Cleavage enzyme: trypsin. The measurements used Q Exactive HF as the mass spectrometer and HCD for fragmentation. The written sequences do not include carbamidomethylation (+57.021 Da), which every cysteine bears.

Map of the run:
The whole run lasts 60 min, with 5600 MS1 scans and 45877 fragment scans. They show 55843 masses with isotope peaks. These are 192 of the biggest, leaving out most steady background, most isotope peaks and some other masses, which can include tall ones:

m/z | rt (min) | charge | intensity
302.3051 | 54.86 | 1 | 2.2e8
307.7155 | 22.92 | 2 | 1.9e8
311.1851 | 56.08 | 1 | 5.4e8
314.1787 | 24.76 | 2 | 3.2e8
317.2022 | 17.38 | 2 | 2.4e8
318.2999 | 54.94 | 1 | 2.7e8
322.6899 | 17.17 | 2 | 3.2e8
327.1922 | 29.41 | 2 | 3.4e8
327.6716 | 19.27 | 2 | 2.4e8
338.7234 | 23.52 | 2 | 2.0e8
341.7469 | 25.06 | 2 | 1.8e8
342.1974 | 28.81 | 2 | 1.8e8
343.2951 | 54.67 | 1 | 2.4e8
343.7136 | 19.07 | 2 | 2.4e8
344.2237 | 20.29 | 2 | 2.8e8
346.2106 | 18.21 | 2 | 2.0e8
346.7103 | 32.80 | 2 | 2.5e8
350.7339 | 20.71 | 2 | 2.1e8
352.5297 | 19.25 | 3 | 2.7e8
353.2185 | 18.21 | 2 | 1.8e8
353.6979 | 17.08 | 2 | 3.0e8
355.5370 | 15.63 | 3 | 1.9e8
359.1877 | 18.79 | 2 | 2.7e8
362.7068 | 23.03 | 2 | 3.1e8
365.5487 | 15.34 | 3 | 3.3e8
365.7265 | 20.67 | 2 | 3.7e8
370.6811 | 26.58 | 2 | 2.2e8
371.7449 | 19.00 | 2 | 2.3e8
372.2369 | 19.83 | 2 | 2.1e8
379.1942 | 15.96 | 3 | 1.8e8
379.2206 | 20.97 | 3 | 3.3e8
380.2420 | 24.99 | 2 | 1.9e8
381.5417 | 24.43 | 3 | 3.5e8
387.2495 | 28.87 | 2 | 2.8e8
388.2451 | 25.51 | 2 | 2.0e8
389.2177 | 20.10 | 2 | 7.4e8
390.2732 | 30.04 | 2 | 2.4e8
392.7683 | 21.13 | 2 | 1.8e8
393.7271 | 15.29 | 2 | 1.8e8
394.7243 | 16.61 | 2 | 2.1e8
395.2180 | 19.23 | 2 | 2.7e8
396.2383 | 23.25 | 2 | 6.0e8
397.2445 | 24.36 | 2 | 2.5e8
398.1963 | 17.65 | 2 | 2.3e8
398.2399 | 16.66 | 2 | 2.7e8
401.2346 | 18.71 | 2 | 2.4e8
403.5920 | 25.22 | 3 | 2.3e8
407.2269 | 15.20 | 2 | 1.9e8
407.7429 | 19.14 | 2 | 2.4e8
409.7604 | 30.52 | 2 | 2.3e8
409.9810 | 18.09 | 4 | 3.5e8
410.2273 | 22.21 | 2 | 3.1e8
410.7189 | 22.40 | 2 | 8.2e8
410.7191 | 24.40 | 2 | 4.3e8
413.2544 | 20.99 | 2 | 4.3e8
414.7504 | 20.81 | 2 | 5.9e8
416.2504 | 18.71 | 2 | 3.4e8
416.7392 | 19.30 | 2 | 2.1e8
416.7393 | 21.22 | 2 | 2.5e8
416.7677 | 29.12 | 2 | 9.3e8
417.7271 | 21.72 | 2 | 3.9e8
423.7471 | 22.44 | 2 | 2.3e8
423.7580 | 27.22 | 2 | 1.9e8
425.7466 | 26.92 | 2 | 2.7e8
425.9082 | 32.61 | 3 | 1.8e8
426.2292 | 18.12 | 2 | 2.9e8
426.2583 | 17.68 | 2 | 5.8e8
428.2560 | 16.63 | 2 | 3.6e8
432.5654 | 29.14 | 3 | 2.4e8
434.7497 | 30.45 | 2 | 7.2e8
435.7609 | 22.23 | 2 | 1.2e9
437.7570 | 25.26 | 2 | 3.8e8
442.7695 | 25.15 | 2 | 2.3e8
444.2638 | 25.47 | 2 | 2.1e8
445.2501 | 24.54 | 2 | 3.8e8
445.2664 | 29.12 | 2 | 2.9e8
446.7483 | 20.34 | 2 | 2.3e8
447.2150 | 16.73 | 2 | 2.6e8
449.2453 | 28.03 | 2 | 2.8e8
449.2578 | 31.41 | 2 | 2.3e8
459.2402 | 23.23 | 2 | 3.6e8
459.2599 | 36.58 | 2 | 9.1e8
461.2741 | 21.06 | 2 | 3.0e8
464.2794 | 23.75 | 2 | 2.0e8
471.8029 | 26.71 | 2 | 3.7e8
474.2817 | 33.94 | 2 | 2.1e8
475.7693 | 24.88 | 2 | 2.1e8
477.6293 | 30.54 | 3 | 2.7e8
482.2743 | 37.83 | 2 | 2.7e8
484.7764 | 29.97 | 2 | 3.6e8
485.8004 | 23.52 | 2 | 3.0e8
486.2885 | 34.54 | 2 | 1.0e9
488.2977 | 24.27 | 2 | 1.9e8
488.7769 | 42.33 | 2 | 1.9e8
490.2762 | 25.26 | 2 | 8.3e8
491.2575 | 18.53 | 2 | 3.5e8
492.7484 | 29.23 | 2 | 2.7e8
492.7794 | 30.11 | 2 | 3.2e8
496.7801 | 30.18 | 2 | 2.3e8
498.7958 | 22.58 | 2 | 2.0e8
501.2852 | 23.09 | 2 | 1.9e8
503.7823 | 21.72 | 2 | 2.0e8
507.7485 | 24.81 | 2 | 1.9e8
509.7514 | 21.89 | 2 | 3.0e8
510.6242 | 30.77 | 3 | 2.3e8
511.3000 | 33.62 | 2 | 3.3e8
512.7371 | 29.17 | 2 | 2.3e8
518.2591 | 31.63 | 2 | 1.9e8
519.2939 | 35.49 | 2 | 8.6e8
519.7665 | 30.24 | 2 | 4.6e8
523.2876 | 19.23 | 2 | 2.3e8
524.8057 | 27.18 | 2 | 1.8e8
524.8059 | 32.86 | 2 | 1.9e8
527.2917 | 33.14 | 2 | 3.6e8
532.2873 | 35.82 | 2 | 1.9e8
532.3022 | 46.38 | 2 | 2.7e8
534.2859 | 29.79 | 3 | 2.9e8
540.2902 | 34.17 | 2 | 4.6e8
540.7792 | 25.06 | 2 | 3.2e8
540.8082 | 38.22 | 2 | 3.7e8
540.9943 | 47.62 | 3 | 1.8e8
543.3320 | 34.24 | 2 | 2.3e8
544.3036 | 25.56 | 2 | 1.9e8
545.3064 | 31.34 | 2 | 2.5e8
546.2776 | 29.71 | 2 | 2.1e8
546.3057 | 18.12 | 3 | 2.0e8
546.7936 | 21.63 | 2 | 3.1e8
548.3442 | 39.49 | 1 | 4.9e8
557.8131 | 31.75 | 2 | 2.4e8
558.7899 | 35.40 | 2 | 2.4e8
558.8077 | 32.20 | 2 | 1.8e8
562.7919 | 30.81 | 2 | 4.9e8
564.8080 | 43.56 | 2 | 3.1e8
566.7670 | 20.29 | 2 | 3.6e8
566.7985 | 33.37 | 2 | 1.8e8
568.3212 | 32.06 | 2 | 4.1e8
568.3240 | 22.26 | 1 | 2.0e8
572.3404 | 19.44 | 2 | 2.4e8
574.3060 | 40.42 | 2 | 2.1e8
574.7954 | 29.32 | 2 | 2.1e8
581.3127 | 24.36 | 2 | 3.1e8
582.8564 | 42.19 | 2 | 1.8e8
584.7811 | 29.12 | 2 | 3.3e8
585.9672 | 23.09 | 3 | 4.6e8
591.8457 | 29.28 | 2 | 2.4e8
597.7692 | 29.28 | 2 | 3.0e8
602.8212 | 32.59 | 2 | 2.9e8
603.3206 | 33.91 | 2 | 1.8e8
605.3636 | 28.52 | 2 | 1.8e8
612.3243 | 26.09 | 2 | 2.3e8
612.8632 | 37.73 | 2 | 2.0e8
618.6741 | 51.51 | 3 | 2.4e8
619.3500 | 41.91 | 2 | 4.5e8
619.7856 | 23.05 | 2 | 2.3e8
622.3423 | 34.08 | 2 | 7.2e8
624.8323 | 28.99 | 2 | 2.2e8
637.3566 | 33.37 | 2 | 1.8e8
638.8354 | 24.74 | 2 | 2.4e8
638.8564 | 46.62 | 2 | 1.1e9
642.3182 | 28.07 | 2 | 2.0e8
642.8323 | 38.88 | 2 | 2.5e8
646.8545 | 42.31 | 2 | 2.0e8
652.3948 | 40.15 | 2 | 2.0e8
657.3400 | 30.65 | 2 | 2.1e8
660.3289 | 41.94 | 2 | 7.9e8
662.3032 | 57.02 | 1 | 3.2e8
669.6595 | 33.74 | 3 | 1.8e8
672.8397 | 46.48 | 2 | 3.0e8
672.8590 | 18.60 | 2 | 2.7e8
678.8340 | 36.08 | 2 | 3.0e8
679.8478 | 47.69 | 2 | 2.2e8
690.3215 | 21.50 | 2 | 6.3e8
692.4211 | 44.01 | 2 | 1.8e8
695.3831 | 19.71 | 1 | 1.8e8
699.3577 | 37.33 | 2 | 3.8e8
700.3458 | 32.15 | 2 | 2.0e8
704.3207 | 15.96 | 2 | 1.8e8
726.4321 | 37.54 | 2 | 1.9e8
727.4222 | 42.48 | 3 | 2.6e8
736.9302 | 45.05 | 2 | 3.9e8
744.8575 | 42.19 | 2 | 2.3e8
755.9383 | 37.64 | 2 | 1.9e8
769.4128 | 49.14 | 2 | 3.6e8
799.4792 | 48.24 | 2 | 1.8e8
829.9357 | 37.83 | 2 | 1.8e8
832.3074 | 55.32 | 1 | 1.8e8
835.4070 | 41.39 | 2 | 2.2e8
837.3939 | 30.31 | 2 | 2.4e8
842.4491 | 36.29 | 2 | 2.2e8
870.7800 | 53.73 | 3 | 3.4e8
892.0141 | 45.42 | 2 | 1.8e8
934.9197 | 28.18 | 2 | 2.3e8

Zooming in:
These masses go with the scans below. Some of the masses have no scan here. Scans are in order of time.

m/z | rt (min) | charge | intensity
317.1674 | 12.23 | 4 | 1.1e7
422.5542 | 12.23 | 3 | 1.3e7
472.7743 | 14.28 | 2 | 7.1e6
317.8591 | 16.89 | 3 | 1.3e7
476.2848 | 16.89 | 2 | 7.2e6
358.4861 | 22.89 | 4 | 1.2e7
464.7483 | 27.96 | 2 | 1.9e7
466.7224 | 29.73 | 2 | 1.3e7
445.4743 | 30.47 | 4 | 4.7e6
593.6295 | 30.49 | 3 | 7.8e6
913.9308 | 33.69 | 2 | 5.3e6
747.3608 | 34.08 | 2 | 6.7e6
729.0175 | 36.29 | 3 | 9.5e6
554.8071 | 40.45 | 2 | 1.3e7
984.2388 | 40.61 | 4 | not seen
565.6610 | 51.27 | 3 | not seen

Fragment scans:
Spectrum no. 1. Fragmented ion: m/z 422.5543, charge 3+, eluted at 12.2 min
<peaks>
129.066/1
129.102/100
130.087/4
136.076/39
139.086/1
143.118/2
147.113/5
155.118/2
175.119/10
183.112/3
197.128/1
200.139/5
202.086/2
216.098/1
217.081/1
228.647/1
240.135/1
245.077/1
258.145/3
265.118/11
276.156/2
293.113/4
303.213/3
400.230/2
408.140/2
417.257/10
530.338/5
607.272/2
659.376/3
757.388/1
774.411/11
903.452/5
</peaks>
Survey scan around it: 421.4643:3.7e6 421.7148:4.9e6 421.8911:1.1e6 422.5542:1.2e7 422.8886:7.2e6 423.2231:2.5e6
First choice: AKYEDEINKR
Confidence in the match: 0.98
Annotation:
136.076,Y immonium
265.118,internal-YE-CO
774.411,y6
417.257,y3
175.119,y1
530.338,y4
903.452,y7
200.139,b2
293.113,internal-YE
183.112,b2-NH3
303.213,y2
659.376,y5
408.140,internal-YED
400.230,y3-NH3
607.272,b5
245.077,internal-ED
757.388,y6-NH3
217.081,internal-ED-CO

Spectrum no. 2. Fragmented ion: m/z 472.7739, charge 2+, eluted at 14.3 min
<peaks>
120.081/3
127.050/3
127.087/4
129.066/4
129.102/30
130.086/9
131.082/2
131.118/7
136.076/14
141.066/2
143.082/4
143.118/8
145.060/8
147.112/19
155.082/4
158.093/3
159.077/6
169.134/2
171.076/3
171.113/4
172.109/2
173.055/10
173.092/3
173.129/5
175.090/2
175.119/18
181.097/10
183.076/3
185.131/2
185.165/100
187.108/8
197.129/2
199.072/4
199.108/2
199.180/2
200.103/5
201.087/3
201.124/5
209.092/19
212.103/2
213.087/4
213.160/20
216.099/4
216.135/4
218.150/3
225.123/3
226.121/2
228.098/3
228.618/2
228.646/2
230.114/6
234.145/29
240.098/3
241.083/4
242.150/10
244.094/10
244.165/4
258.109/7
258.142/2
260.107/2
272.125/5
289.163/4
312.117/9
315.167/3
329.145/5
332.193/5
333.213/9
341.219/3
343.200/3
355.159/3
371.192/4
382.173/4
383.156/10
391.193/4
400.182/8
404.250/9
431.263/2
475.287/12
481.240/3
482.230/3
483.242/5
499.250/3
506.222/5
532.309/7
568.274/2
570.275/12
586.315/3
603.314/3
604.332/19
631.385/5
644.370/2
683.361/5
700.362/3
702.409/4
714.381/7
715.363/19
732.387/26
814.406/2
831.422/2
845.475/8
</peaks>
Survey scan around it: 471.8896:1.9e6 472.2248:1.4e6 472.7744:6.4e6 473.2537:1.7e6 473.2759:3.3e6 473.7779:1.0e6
First choice: VLQEAAVSK
Confidence in the match: 0.99
Annotation:
185.165,a2
129.102,y1-H2O
234.145,y2
732.387,y7
213.160,b2
715.363,y7-NH3
147.112,y1
604.332,y6
475.287,y5
242.150,internal-LQ
130.086,y1-NH3
333.213,y3
404.250,y4
400.182,internal-QEAA
143.118,internal-AV-CO
187.108,internal-VS
845.475,y8
258.109,internal-QE
714.381,y7-H2O
230.114,internal-QE-CO
272.125,internal-EAA
329.145,internal-QEA
216.135,y2-H2O
371.192,internal-LQE
143.082,internal-AA
171.113,internal-AV
586.315,y6-H2O
183.076,internal-EA-H2O
240.098,internal-QE-H2O
173.092,internal-EA-CO
201.087,internal-EA
341.219,b3
Apparently also in the isolation window: EPGSTGAMISGHGGR, charge 3, m/z 471.89; its peaks: y1 175.119, y3 289.163, y5 483.242, y6 570.275, y7 683.361

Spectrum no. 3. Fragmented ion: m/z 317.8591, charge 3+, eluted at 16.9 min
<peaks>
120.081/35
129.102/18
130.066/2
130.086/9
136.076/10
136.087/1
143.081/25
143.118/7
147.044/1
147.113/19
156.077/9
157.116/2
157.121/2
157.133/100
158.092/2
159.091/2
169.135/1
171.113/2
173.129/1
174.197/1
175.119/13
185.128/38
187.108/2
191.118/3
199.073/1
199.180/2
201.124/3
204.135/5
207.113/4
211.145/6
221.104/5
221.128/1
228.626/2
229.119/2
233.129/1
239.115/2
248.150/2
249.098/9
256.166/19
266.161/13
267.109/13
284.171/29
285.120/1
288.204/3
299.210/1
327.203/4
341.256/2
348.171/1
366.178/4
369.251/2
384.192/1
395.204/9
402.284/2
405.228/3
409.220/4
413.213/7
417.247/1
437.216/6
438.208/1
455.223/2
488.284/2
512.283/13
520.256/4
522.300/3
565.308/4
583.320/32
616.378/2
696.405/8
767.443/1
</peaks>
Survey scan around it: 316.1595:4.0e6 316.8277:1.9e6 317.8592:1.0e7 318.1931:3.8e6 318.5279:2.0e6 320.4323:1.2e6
First choice: LAALAVEHK
Confidence in the match: 0.99
Annotation:
157.133,a2
185.128,b2
583.320,y5
284.171,y2
143.081,internal-AA
256.166,b3
147.113,y1
129.102,y1-H2O
512.283,y4
267.109,internal-EH
266.161,y2-H2O
130.086,y1-NH3
249.098,internal-EH-H2O
395.204,y3-H2O
696.405,y6
413.213,y3
143.118,internal-AV-CO
437.216,internal-AVEH
366.178,internal-VEH
327.203,internal-AALA
207.113,y3^2
565.308,y5-H2O
201.124,internal-VE-CO
239.115,internal-EH-CO
171.113,internal-AV
341.256,a4
229.119,internal-VE
369.251,b4
767.443,y7

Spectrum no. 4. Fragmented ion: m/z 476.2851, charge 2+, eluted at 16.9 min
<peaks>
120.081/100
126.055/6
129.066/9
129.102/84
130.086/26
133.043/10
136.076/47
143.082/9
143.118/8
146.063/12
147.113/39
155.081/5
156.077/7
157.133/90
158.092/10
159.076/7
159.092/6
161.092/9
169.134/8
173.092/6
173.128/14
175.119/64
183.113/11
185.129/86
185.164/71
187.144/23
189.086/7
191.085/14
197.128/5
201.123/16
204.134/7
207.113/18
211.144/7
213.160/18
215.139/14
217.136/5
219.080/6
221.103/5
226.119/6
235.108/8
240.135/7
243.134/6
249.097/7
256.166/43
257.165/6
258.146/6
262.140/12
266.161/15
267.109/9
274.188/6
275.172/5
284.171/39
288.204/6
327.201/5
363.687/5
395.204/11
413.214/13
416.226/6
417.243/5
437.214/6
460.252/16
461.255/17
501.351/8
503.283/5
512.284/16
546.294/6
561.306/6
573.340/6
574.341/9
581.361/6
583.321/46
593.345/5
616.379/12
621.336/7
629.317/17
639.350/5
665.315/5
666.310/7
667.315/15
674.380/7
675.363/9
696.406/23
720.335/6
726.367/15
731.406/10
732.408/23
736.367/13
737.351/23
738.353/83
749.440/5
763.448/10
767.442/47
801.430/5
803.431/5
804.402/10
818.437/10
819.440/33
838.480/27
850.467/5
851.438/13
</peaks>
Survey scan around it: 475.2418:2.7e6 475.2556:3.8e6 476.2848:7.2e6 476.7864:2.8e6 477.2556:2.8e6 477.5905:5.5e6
Same neutral mass as scan 3, at another charge and at about the same time. Shared peaks include that scan's b3, y1, y2, y3, y4, y5, y6 and y7.
First choice: LAALAVEHK
Confidence in the match: 0.99
Annotation:
157.133,a2
185.129,b2
129.102,y1-H2O
767.442,y7
583.321,y5
256.166,b3
147.113,y1
284.171,y2
838.480,y8
130.086,y1-NH3
696.406,y6
512.284,y4
266.161,y2-H2O
413.214,y3
395.204,y3-H2O
437.214,internal-AVEH
327.201,internal-AALA

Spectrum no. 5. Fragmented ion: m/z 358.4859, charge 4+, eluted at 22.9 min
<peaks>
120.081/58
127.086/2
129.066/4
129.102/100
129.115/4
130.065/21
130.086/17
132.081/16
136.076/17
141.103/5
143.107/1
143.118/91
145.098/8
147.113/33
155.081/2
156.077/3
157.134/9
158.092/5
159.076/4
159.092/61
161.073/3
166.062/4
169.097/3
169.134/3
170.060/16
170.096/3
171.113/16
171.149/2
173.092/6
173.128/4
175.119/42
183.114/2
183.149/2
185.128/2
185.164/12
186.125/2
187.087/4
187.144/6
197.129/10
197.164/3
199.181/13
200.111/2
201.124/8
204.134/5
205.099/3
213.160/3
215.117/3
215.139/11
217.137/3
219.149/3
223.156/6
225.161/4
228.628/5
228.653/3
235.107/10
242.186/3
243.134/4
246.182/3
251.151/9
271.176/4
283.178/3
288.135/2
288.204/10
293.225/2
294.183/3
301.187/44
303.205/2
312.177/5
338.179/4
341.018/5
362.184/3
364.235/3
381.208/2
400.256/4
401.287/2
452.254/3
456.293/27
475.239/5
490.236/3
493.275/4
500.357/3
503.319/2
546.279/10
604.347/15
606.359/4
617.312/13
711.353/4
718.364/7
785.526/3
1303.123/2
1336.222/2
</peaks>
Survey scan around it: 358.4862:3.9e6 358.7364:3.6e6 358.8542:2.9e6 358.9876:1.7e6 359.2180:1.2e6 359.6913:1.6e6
First choice: KLIHLEIKPAIR
Confidence in the match: 0.60
Not ruled out: other (confidence 0.40)
Annotation:
175.119,y1
456.293,y4
288.204,y2
158.092,y1-NH3
271.176,y2-NH3
225.161,b2-NH3
129.115,R immonium
169.134,b3-H2O^2
228.653,y4^2
242.186,b2
303.205,b5^2

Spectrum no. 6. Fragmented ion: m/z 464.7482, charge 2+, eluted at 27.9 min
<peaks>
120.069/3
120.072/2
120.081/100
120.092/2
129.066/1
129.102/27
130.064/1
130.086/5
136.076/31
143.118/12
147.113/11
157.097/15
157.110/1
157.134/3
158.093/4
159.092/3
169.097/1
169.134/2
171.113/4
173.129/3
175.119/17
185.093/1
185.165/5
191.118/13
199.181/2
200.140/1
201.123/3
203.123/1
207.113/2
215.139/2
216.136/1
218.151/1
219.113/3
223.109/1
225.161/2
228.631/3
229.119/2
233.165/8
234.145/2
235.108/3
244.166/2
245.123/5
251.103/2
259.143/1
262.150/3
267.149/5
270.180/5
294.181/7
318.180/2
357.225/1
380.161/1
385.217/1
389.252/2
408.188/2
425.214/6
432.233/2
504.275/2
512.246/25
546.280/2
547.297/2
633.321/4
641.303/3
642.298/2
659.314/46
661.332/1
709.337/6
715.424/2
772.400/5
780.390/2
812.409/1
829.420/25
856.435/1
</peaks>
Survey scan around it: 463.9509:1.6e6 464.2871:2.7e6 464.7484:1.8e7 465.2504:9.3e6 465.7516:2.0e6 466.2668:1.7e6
First choice: VGIFSYSR
Confidence in the match: 0.99
Annotation:
120.081,F immonium
659.314,y5
136.076,Y immonium
129.102,a2
829.420,y7
512.246,y4
175.119,y1
157.097,b2
143.118,internal-GI-CO
425.214,y3
245.123,y2-NH3
270.180,b3
772.400,y6
158.093,y1-NH3
171.113,internal-GI
262.150,y2
235.108,internal-FS
641.303,y5-H2O
251.103,internal-SY
408.188,y3-NH3
207.113,internal-FS-CO
318.180,internal-GIF
223.109,internal-SY-CO

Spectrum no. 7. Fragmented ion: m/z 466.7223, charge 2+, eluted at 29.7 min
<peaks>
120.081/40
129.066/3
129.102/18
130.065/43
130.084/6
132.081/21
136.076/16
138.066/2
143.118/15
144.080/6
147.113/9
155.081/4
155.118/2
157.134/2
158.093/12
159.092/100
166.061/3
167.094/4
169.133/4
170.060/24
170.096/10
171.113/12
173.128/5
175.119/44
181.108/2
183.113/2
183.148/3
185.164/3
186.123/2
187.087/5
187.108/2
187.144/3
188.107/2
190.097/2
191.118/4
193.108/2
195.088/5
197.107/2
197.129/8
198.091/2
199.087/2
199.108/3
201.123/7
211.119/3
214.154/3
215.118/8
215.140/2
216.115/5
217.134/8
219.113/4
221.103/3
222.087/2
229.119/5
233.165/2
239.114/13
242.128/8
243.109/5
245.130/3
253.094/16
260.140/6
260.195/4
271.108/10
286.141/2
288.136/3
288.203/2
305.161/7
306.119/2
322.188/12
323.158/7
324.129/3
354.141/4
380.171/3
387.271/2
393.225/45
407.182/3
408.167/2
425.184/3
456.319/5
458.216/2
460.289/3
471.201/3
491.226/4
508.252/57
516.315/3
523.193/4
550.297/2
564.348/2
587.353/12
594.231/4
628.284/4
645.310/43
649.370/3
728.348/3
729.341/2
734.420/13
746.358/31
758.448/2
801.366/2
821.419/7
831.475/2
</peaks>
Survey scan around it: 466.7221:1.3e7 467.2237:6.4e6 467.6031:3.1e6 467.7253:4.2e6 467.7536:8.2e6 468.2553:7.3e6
First choice: WTHDAFR
Confidence in the match: 0.99
Annotation:
159.092,W immonium
508.252,y4
393.225,y3
175.119,y1
645.310,y5
120.081,F immonium
746.358,y6
253.094,internal-HD
239.114,internal-TH
322.188,y2
158.093,y1-NH3
323.158,y5^2
305.161,y2-NH3
260.140,a2
354.141,internal-THD
628.284,y5-NH3
219.113,internal-AF
191.118,internal-AF-CO
491.226,y4-NH3
728.348,y6-H2O
324.129,internal-HDA
221.103,internal-TH-H2O
288.136,b2
211.119,internal-TH-CO
407.182,b3-H2O
471.201,internal-HDAF

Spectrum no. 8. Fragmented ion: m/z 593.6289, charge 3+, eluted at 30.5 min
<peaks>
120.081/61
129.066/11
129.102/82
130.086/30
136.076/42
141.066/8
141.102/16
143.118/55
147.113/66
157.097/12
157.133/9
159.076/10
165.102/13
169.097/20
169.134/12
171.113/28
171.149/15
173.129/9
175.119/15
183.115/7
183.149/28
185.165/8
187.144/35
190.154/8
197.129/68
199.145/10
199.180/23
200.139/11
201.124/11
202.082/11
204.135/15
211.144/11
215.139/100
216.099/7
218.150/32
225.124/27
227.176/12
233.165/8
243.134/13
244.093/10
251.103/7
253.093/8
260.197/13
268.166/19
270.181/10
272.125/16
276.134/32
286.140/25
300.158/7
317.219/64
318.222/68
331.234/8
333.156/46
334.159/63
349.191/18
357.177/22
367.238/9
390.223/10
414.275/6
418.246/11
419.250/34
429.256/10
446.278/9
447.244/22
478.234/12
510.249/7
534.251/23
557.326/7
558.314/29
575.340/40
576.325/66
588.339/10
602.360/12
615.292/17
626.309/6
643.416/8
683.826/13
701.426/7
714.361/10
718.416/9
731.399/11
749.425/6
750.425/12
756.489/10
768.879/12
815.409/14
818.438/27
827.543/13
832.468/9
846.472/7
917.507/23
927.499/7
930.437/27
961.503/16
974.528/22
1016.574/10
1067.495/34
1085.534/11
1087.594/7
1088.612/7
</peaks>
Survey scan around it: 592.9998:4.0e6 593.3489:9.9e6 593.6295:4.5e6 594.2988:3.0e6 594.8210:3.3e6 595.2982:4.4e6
First choice: ELGLDAIHDTVHEMAK
Confidence in the match: 0.99
Annotation:
215.139,a2
129.102,y1-H2O
147.113,y1
1067.495,y9
218.150,y2
130.086,y1-NH3
930.437,y8
225.124,b2-H2O
286.140,internal-GLD
534.251,y9^2
357.177,internal-GLDA
349.191,y3
615.292,y5
815.409,y7
683.826,y12^2
243.134,b2
768.879,y14^2
478.234,y4
201.124,y2-NH3
200.139,y2-H2O
714.361,y6
300.158,b3
626.309,y11^2

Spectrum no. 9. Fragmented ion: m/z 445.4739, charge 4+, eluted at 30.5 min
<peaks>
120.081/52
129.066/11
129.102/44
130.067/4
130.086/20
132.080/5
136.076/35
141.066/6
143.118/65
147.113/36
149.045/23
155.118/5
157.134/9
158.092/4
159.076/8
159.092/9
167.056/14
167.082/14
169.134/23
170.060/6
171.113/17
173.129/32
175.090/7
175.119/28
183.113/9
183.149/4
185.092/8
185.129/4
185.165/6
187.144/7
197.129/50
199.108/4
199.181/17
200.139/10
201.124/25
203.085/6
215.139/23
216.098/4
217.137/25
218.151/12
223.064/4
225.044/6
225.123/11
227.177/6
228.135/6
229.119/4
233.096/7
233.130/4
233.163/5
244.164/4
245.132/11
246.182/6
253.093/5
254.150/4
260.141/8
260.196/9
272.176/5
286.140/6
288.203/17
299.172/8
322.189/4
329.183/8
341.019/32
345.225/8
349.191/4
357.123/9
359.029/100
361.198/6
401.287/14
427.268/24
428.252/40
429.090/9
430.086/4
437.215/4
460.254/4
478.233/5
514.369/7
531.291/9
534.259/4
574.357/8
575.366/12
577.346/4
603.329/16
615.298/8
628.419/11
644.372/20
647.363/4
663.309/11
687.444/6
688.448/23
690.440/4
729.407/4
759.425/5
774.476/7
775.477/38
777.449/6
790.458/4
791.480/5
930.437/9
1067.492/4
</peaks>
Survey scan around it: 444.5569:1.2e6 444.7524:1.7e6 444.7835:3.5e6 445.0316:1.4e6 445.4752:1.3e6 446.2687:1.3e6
Same neutral mass as scan 8, at another charge and at about the same time. The peaks in common include that scan's y1, y2, y3, y4, y5, y8, y9 and y9^2.
First choice: ELGLDAIHDTVHEMAK
Confidence in the match: 0.90
Annotation:
129.102,y1-H2O
147.113,y1
201.124,y2-NH3
215.139,a2
130.086,y1-NH3
218.151,y2
225.123,b2-H2O
200.139,y2-H2O
930.437,y8
615.298,y5
478.233,y4
1067.492,y9
349.191,y3
534.259,y9^2

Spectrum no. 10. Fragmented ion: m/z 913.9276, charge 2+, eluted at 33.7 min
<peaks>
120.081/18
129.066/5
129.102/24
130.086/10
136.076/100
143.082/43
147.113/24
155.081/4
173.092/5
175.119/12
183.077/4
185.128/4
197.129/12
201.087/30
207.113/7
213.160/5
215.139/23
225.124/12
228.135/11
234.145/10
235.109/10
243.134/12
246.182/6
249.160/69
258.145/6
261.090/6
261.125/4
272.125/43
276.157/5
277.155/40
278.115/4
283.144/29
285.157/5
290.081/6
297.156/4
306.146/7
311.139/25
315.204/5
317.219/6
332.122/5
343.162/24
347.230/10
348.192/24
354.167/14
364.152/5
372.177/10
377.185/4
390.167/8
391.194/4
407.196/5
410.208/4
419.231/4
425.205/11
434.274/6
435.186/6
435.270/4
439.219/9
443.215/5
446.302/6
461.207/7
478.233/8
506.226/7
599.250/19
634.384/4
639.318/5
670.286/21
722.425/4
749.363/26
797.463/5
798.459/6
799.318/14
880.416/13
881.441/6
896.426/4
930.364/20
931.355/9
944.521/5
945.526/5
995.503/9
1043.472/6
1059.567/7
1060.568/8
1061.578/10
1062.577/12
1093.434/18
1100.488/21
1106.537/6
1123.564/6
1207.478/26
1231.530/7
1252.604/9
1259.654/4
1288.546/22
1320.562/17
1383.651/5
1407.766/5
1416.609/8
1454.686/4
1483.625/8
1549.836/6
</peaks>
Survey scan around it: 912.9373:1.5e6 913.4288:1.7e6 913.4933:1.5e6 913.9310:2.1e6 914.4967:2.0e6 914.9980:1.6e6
First choice: ELEAMEQDGTFEVLSK at M+1
Confidence in the match: 0.99
Annotation:
147.113,y1
129.102,y1-H2O
215.139,a2
120.081,F immonium
354.167,b3-H2O
243.134,b2
225.124,b2-H2O
425.205,b4-H2O
130.086,y1-NH3
234.145,y2
372.177,b3
347.230,y3
1252.604,y11
995.503,y9
1106.537,y10-NH3
1123.564,y10
446.302,y4
443.215,b4
1383.651,y12
1454.686,y13

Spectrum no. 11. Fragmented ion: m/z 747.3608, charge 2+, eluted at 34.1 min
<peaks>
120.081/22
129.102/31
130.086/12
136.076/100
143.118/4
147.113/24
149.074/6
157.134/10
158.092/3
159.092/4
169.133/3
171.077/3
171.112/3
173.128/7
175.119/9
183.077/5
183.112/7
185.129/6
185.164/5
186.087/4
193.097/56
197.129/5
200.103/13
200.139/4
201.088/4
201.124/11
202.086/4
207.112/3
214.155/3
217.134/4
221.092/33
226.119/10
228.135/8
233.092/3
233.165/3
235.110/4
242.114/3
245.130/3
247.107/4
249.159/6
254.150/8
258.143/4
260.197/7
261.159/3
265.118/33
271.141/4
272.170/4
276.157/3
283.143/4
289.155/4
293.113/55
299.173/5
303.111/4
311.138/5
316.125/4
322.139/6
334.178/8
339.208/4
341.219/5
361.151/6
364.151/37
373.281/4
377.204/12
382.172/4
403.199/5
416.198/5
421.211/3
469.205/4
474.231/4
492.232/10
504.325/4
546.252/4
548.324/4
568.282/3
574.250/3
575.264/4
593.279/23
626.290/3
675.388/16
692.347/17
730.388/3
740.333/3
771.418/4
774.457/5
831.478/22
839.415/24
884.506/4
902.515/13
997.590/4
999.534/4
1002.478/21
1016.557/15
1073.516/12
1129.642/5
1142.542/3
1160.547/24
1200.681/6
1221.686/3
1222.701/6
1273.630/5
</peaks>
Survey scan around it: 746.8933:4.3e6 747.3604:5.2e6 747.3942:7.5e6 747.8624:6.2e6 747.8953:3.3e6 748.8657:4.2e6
First choice: GYLSAYFVTDTEK
Confidence in the match: 0.99
Annotation:
136.076,Y immonium
193.097,a2
221.092,b2
129.102,y1-H2O
147.113,y1
1160.547,y10
839.415,y7
593.279,y5
120.081,F immonium
692.347,y6
1073.516,y9
377.204,y3
130.086,y1-NH3
201.124,internal-LS
492.232,y4
334.178,b3
173.128,internal-LS-CO
183.112,internal-LS-H2O
322.139,internal-SAY
311.138,internal-YF
1273.630,y11
403.199,b4-H2O
474.231,b5-H2O
258.143,y2-H2O
469.205,internal-SAYF
283.143,internal-YF-CO
575.264,y5-H2O
235.110,internal-AY
276.157,y2
207.112,internal-AY-CO
421.211,b4
1142.542,y10-H2O

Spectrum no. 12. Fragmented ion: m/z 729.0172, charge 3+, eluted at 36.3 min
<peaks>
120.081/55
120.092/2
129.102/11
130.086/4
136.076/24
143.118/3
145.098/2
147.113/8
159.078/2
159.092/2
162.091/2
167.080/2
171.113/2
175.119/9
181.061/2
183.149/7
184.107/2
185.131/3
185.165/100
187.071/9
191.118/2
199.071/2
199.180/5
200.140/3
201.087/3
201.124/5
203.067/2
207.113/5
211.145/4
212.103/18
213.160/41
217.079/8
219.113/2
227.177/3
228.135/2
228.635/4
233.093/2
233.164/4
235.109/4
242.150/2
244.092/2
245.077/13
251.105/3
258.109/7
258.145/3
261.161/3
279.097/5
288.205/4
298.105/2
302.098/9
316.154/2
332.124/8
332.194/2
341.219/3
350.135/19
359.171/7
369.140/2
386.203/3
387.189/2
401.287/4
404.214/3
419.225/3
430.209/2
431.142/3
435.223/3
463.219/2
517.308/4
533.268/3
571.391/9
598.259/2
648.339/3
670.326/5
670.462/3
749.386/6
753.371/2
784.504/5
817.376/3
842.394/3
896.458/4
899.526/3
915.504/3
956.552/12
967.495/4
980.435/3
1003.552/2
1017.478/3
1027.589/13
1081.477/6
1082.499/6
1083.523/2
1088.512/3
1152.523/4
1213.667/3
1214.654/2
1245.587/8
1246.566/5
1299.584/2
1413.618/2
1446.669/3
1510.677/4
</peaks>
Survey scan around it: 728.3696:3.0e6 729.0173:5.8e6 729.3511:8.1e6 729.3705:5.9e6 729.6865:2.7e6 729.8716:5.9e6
First choice: VLFSDLPNFATYM(+15.99)HNSGQK
Confidence in the match: 0.99
Annotation:
185.165,a2
120.081,F immonium
213.160,b2
136.076,Y immonium
350.135,internal-FSD
212.103,internal-PN
129.102,y1-H2O
147.113,y1
332.124,internal-FSD-H2O
183.149,internal-LP-CO
359.171,internal-PNF
1081.477,y9
207.113,internal-FS-CO
670.326,y6
233.164,internal-LF-CO
1152.523,y10
235.109,internal-FS
211.145,internal-LP
130.086,y1-NH3
1510.677,y13
980.435,y8
533.268,y5
1088.512,y10-CH4SO
1017.478,y9-CH4SO
1446.669,y13-CH4SO
258.145,y2-NH3
261.161,internal-LF
419.225,y4
1299.584,y11
430.209,internal-PNFA
184.107,internal-PN-CO
463.219,internal-LFSD
332.194,y3
1413.618,y12
219.113,internal-FA
203.067,internal-SD
191.118,internal-FA-CO

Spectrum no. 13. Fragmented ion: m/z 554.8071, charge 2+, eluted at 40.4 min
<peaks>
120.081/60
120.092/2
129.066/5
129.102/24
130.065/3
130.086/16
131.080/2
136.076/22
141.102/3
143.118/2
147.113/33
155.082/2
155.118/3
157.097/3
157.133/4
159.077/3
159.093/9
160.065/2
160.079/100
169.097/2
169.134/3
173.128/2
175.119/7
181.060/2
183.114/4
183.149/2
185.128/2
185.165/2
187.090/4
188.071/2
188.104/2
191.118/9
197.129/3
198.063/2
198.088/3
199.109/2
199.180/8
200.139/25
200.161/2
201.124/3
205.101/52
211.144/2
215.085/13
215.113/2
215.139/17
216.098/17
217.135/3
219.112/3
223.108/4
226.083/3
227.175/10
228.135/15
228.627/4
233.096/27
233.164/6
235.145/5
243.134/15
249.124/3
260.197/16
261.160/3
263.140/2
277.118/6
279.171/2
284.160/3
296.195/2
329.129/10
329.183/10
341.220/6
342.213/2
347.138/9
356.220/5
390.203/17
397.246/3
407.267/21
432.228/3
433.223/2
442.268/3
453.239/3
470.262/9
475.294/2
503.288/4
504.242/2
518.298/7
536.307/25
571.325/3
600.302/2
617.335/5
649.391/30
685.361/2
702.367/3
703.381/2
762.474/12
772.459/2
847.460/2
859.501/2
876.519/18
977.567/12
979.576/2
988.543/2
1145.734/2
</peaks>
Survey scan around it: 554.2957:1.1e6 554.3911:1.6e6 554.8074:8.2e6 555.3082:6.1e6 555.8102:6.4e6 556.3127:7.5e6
First choice: MTNIIEFLK
Confidence in the match: 0.99
Annotation:
120.081,F immonium
205.101,a2
147.113,y1
649.391,y5
233.096,b2
200.139,internal-NI-CO
536.307,y4
129.102,y1-H2O
407.267,y3
876.519,y7
216.098,internal-TN
390.203,internal-IEF
215.139,internal-IE-CO
130.086,y1-NH3
260.197,y2
243.134,internal-IE
228.135,internal-NI
215.085,b2-H2O
762.474,y6
977.567,y8
227.175,internal-II
329.183,internal-TNI
329.129,b3-H2O
347.138,b3
470.262,internal-NIIE
199.180,internal-II-CO
518.298,y4-H2O
233.164,internal-FL-CO
341.220,internal-NII
277.118,internal-EF
356.220,internal-IIE
503.288,internal-IIEF
249.124,internal-EF-CO
198.088,internal-TN-H2O
442.268,internal-TNII
261.160,internal-FL
859.501,y7-NH3
188.104,internal-TN-CO

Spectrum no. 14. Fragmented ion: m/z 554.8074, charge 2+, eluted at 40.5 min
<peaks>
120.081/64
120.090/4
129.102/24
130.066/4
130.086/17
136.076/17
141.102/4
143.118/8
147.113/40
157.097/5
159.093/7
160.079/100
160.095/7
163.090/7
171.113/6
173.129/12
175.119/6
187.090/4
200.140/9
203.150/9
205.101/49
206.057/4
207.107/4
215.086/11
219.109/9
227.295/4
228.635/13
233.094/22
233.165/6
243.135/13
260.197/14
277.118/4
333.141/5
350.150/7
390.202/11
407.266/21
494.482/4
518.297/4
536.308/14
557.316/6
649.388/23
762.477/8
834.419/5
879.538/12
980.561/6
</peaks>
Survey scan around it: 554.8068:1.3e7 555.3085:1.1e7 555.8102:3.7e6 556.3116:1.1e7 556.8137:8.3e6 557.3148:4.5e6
Same precursor as scan 13 and at about the same time. Shared peaks include scan 13's b2, y1, y2, y3, y4, y5 and y6.
First choice: MTNIIEFLK
Confidence in the match: 0.99
Annotation:
120.081,F immonium
205.101,a2
147.113,y1
129.102,y1-H2O
649.388,y5
233.094,b2
407.266,y3
130.086,y1-NH3
536.308,y4
260.197,y2
243.135,internal-IE
390.202,internal-IEF
215.086,b2-H2O
762.477,y6
277.118,internal-EF
518.297,y4-H2O

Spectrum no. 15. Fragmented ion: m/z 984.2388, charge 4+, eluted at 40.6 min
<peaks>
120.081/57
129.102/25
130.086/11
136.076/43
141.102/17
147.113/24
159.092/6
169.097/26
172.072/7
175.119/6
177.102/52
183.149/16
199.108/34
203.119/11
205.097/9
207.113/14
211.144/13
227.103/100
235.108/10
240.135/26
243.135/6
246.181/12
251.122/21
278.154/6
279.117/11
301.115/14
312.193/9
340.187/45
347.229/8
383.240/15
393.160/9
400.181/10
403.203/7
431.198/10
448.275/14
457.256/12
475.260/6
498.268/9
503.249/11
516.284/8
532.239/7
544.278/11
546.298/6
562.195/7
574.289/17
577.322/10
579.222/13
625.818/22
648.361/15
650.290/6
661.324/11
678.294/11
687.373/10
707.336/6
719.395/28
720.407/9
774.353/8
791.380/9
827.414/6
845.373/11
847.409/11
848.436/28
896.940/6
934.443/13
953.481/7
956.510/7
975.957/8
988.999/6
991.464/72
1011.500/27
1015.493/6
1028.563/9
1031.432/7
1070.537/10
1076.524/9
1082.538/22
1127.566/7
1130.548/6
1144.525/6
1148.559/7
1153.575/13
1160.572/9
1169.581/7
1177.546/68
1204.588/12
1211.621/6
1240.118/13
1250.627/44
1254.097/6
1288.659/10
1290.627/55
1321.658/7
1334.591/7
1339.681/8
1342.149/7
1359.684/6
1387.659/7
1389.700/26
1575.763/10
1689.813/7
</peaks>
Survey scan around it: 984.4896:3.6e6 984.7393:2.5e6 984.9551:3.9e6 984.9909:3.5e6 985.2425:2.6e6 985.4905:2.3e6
First choice: GFPEIYAIGDSAHFEQDGRPLPTIAPAAYEAAETTVK at M+1
Confidence in the match: 0.98
Annotation:
120.081,F immonium
177.102,a2
340.187,internal-PEI
1250.627,y12
136.076,Y immonium
719.395,y7
848.436,y8
1011.500,y9
240.135,internal-APA
129.102,y1-H2O
147.113,y1
625.818,y12^2
1082.538,y10
574.289,internal-PEIYA
648.361,y6
301.115,internal-QDG
448.275,y4
1153.575,y11
246.181,y2
503.249,internal-PEIY
130.086,y1-NH3
544.278,b5
687.373,internal-PEIYAI
577.322,y5
431.198,b4
1028.563,y20^2
205.097,b2
312.193,internal-LPT
516.284,a5
347.229,y3
532.239,internal-PAAYE
1342.149,b25^2
1321.658,y13
707.336,b6
1130.548,y32^3

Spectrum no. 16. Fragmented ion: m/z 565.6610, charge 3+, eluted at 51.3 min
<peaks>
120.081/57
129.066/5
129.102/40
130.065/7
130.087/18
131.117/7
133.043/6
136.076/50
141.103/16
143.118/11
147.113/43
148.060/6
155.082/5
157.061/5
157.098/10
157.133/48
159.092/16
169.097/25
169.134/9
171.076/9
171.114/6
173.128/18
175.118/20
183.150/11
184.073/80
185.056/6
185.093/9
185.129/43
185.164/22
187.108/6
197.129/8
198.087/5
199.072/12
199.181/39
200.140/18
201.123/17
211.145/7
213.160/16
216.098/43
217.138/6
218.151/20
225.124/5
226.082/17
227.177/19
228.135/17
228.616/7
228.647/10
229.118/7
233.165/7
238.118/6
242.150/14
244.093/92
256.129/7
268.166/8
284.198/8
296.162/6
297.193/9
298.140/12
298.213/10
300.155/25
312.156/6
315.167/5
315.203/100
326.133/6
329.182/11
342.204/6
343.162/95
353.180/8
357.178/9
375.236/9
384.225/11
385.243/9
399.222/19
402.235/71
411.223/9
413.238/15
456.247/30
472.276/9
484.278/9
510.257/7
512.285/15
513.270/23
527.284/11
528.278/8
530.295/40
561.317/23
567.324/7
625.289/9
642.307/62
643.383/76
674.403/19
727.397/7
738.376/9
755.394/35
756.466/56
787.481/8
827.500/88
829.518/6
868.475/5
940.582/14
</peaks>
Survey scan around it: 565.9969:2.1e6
First choice: NEVIADIIALLQSPAK
Confidence in the match: 0.99
Annotation:
315.203,y3
343.162,b3
244.093,b2
827.500,y8
643.383,y6
402.235,y4
642.307,b6
756.466,y7
157.133,internal-IA-CO
147.113,y1
216.098,a2
185.129,internal-IA
129.102,y1-H2O
530.295,y5
199.181,internal-II-CO
755.394,b7
456.247,b4
169.097,internal-PA
300.155,internal-IAD
513.270,y5-NH3
185.164,internal-VI-CO
218.151,y2
227.177,internal-II
399.222,internal-VIAD
130.087,y1-NH3
200.140,y2-H2O
201.123,y2-NH3
226.082,b2-H2O
213.160,internal-VI
141.103,internal-PA-CO
512.285,y5-H2O
413.238,internal-EVIA
242.150,internal-LQ
940.582,y9
527.284,b5
384.225,y4-H2O
329.182,internal-LQS
298.213,internal-IIA
157.098,internal-SP-CO
738.376,b7-NH3
625.289,b6-NH3
297.193,y3-H2O
185.093,internal-SP
284.198,internal-VIA
229.118,internal-EV
727.397,a7
510.257,b5-NH3
256.129,internal-SPA
342.204,internal-EVI
326.133,b3-NH3
238.118,internal-SPA-H2O
868.475,b8
315.167,a3

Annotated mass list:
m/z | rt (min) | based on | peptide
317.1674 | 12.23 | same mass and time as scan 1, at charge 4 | AKYEDEINKR
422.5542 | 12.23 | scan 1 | AKYEDEINKR
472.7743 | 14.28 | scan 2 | VLQEAAVSK
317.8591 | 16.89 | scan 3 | LAALAVEHK
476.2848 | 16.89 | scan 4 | LAALAVEHK
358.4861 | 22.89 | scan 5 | KLIHLEIKPAIR (uncertain)
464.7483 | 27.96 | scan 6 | VGIFSYSR
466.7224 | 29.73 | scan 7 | WTHDAFR
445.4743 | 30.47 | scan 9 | ELGLDAIHDTVHEMAK
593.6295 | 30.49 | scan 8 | ELGLDAIHDTVHEMAK
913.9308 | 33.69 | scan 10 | ELEAMEQDGTFEVLSK at M+1
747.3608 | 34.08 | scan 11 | GYLSAYFVTDTEK
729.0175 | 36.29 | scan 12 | VLFSDLPNFATYM(+15.99)HNSGQK
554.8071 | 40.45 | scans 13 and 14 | MTNIIEFLK
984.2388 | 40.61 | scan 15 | GFPEIYAIGDSAHFEQDGRPLPTIAPAAYEAAETTVK at M+1
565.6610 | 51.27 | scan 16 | NEVIADIIALLQSPAK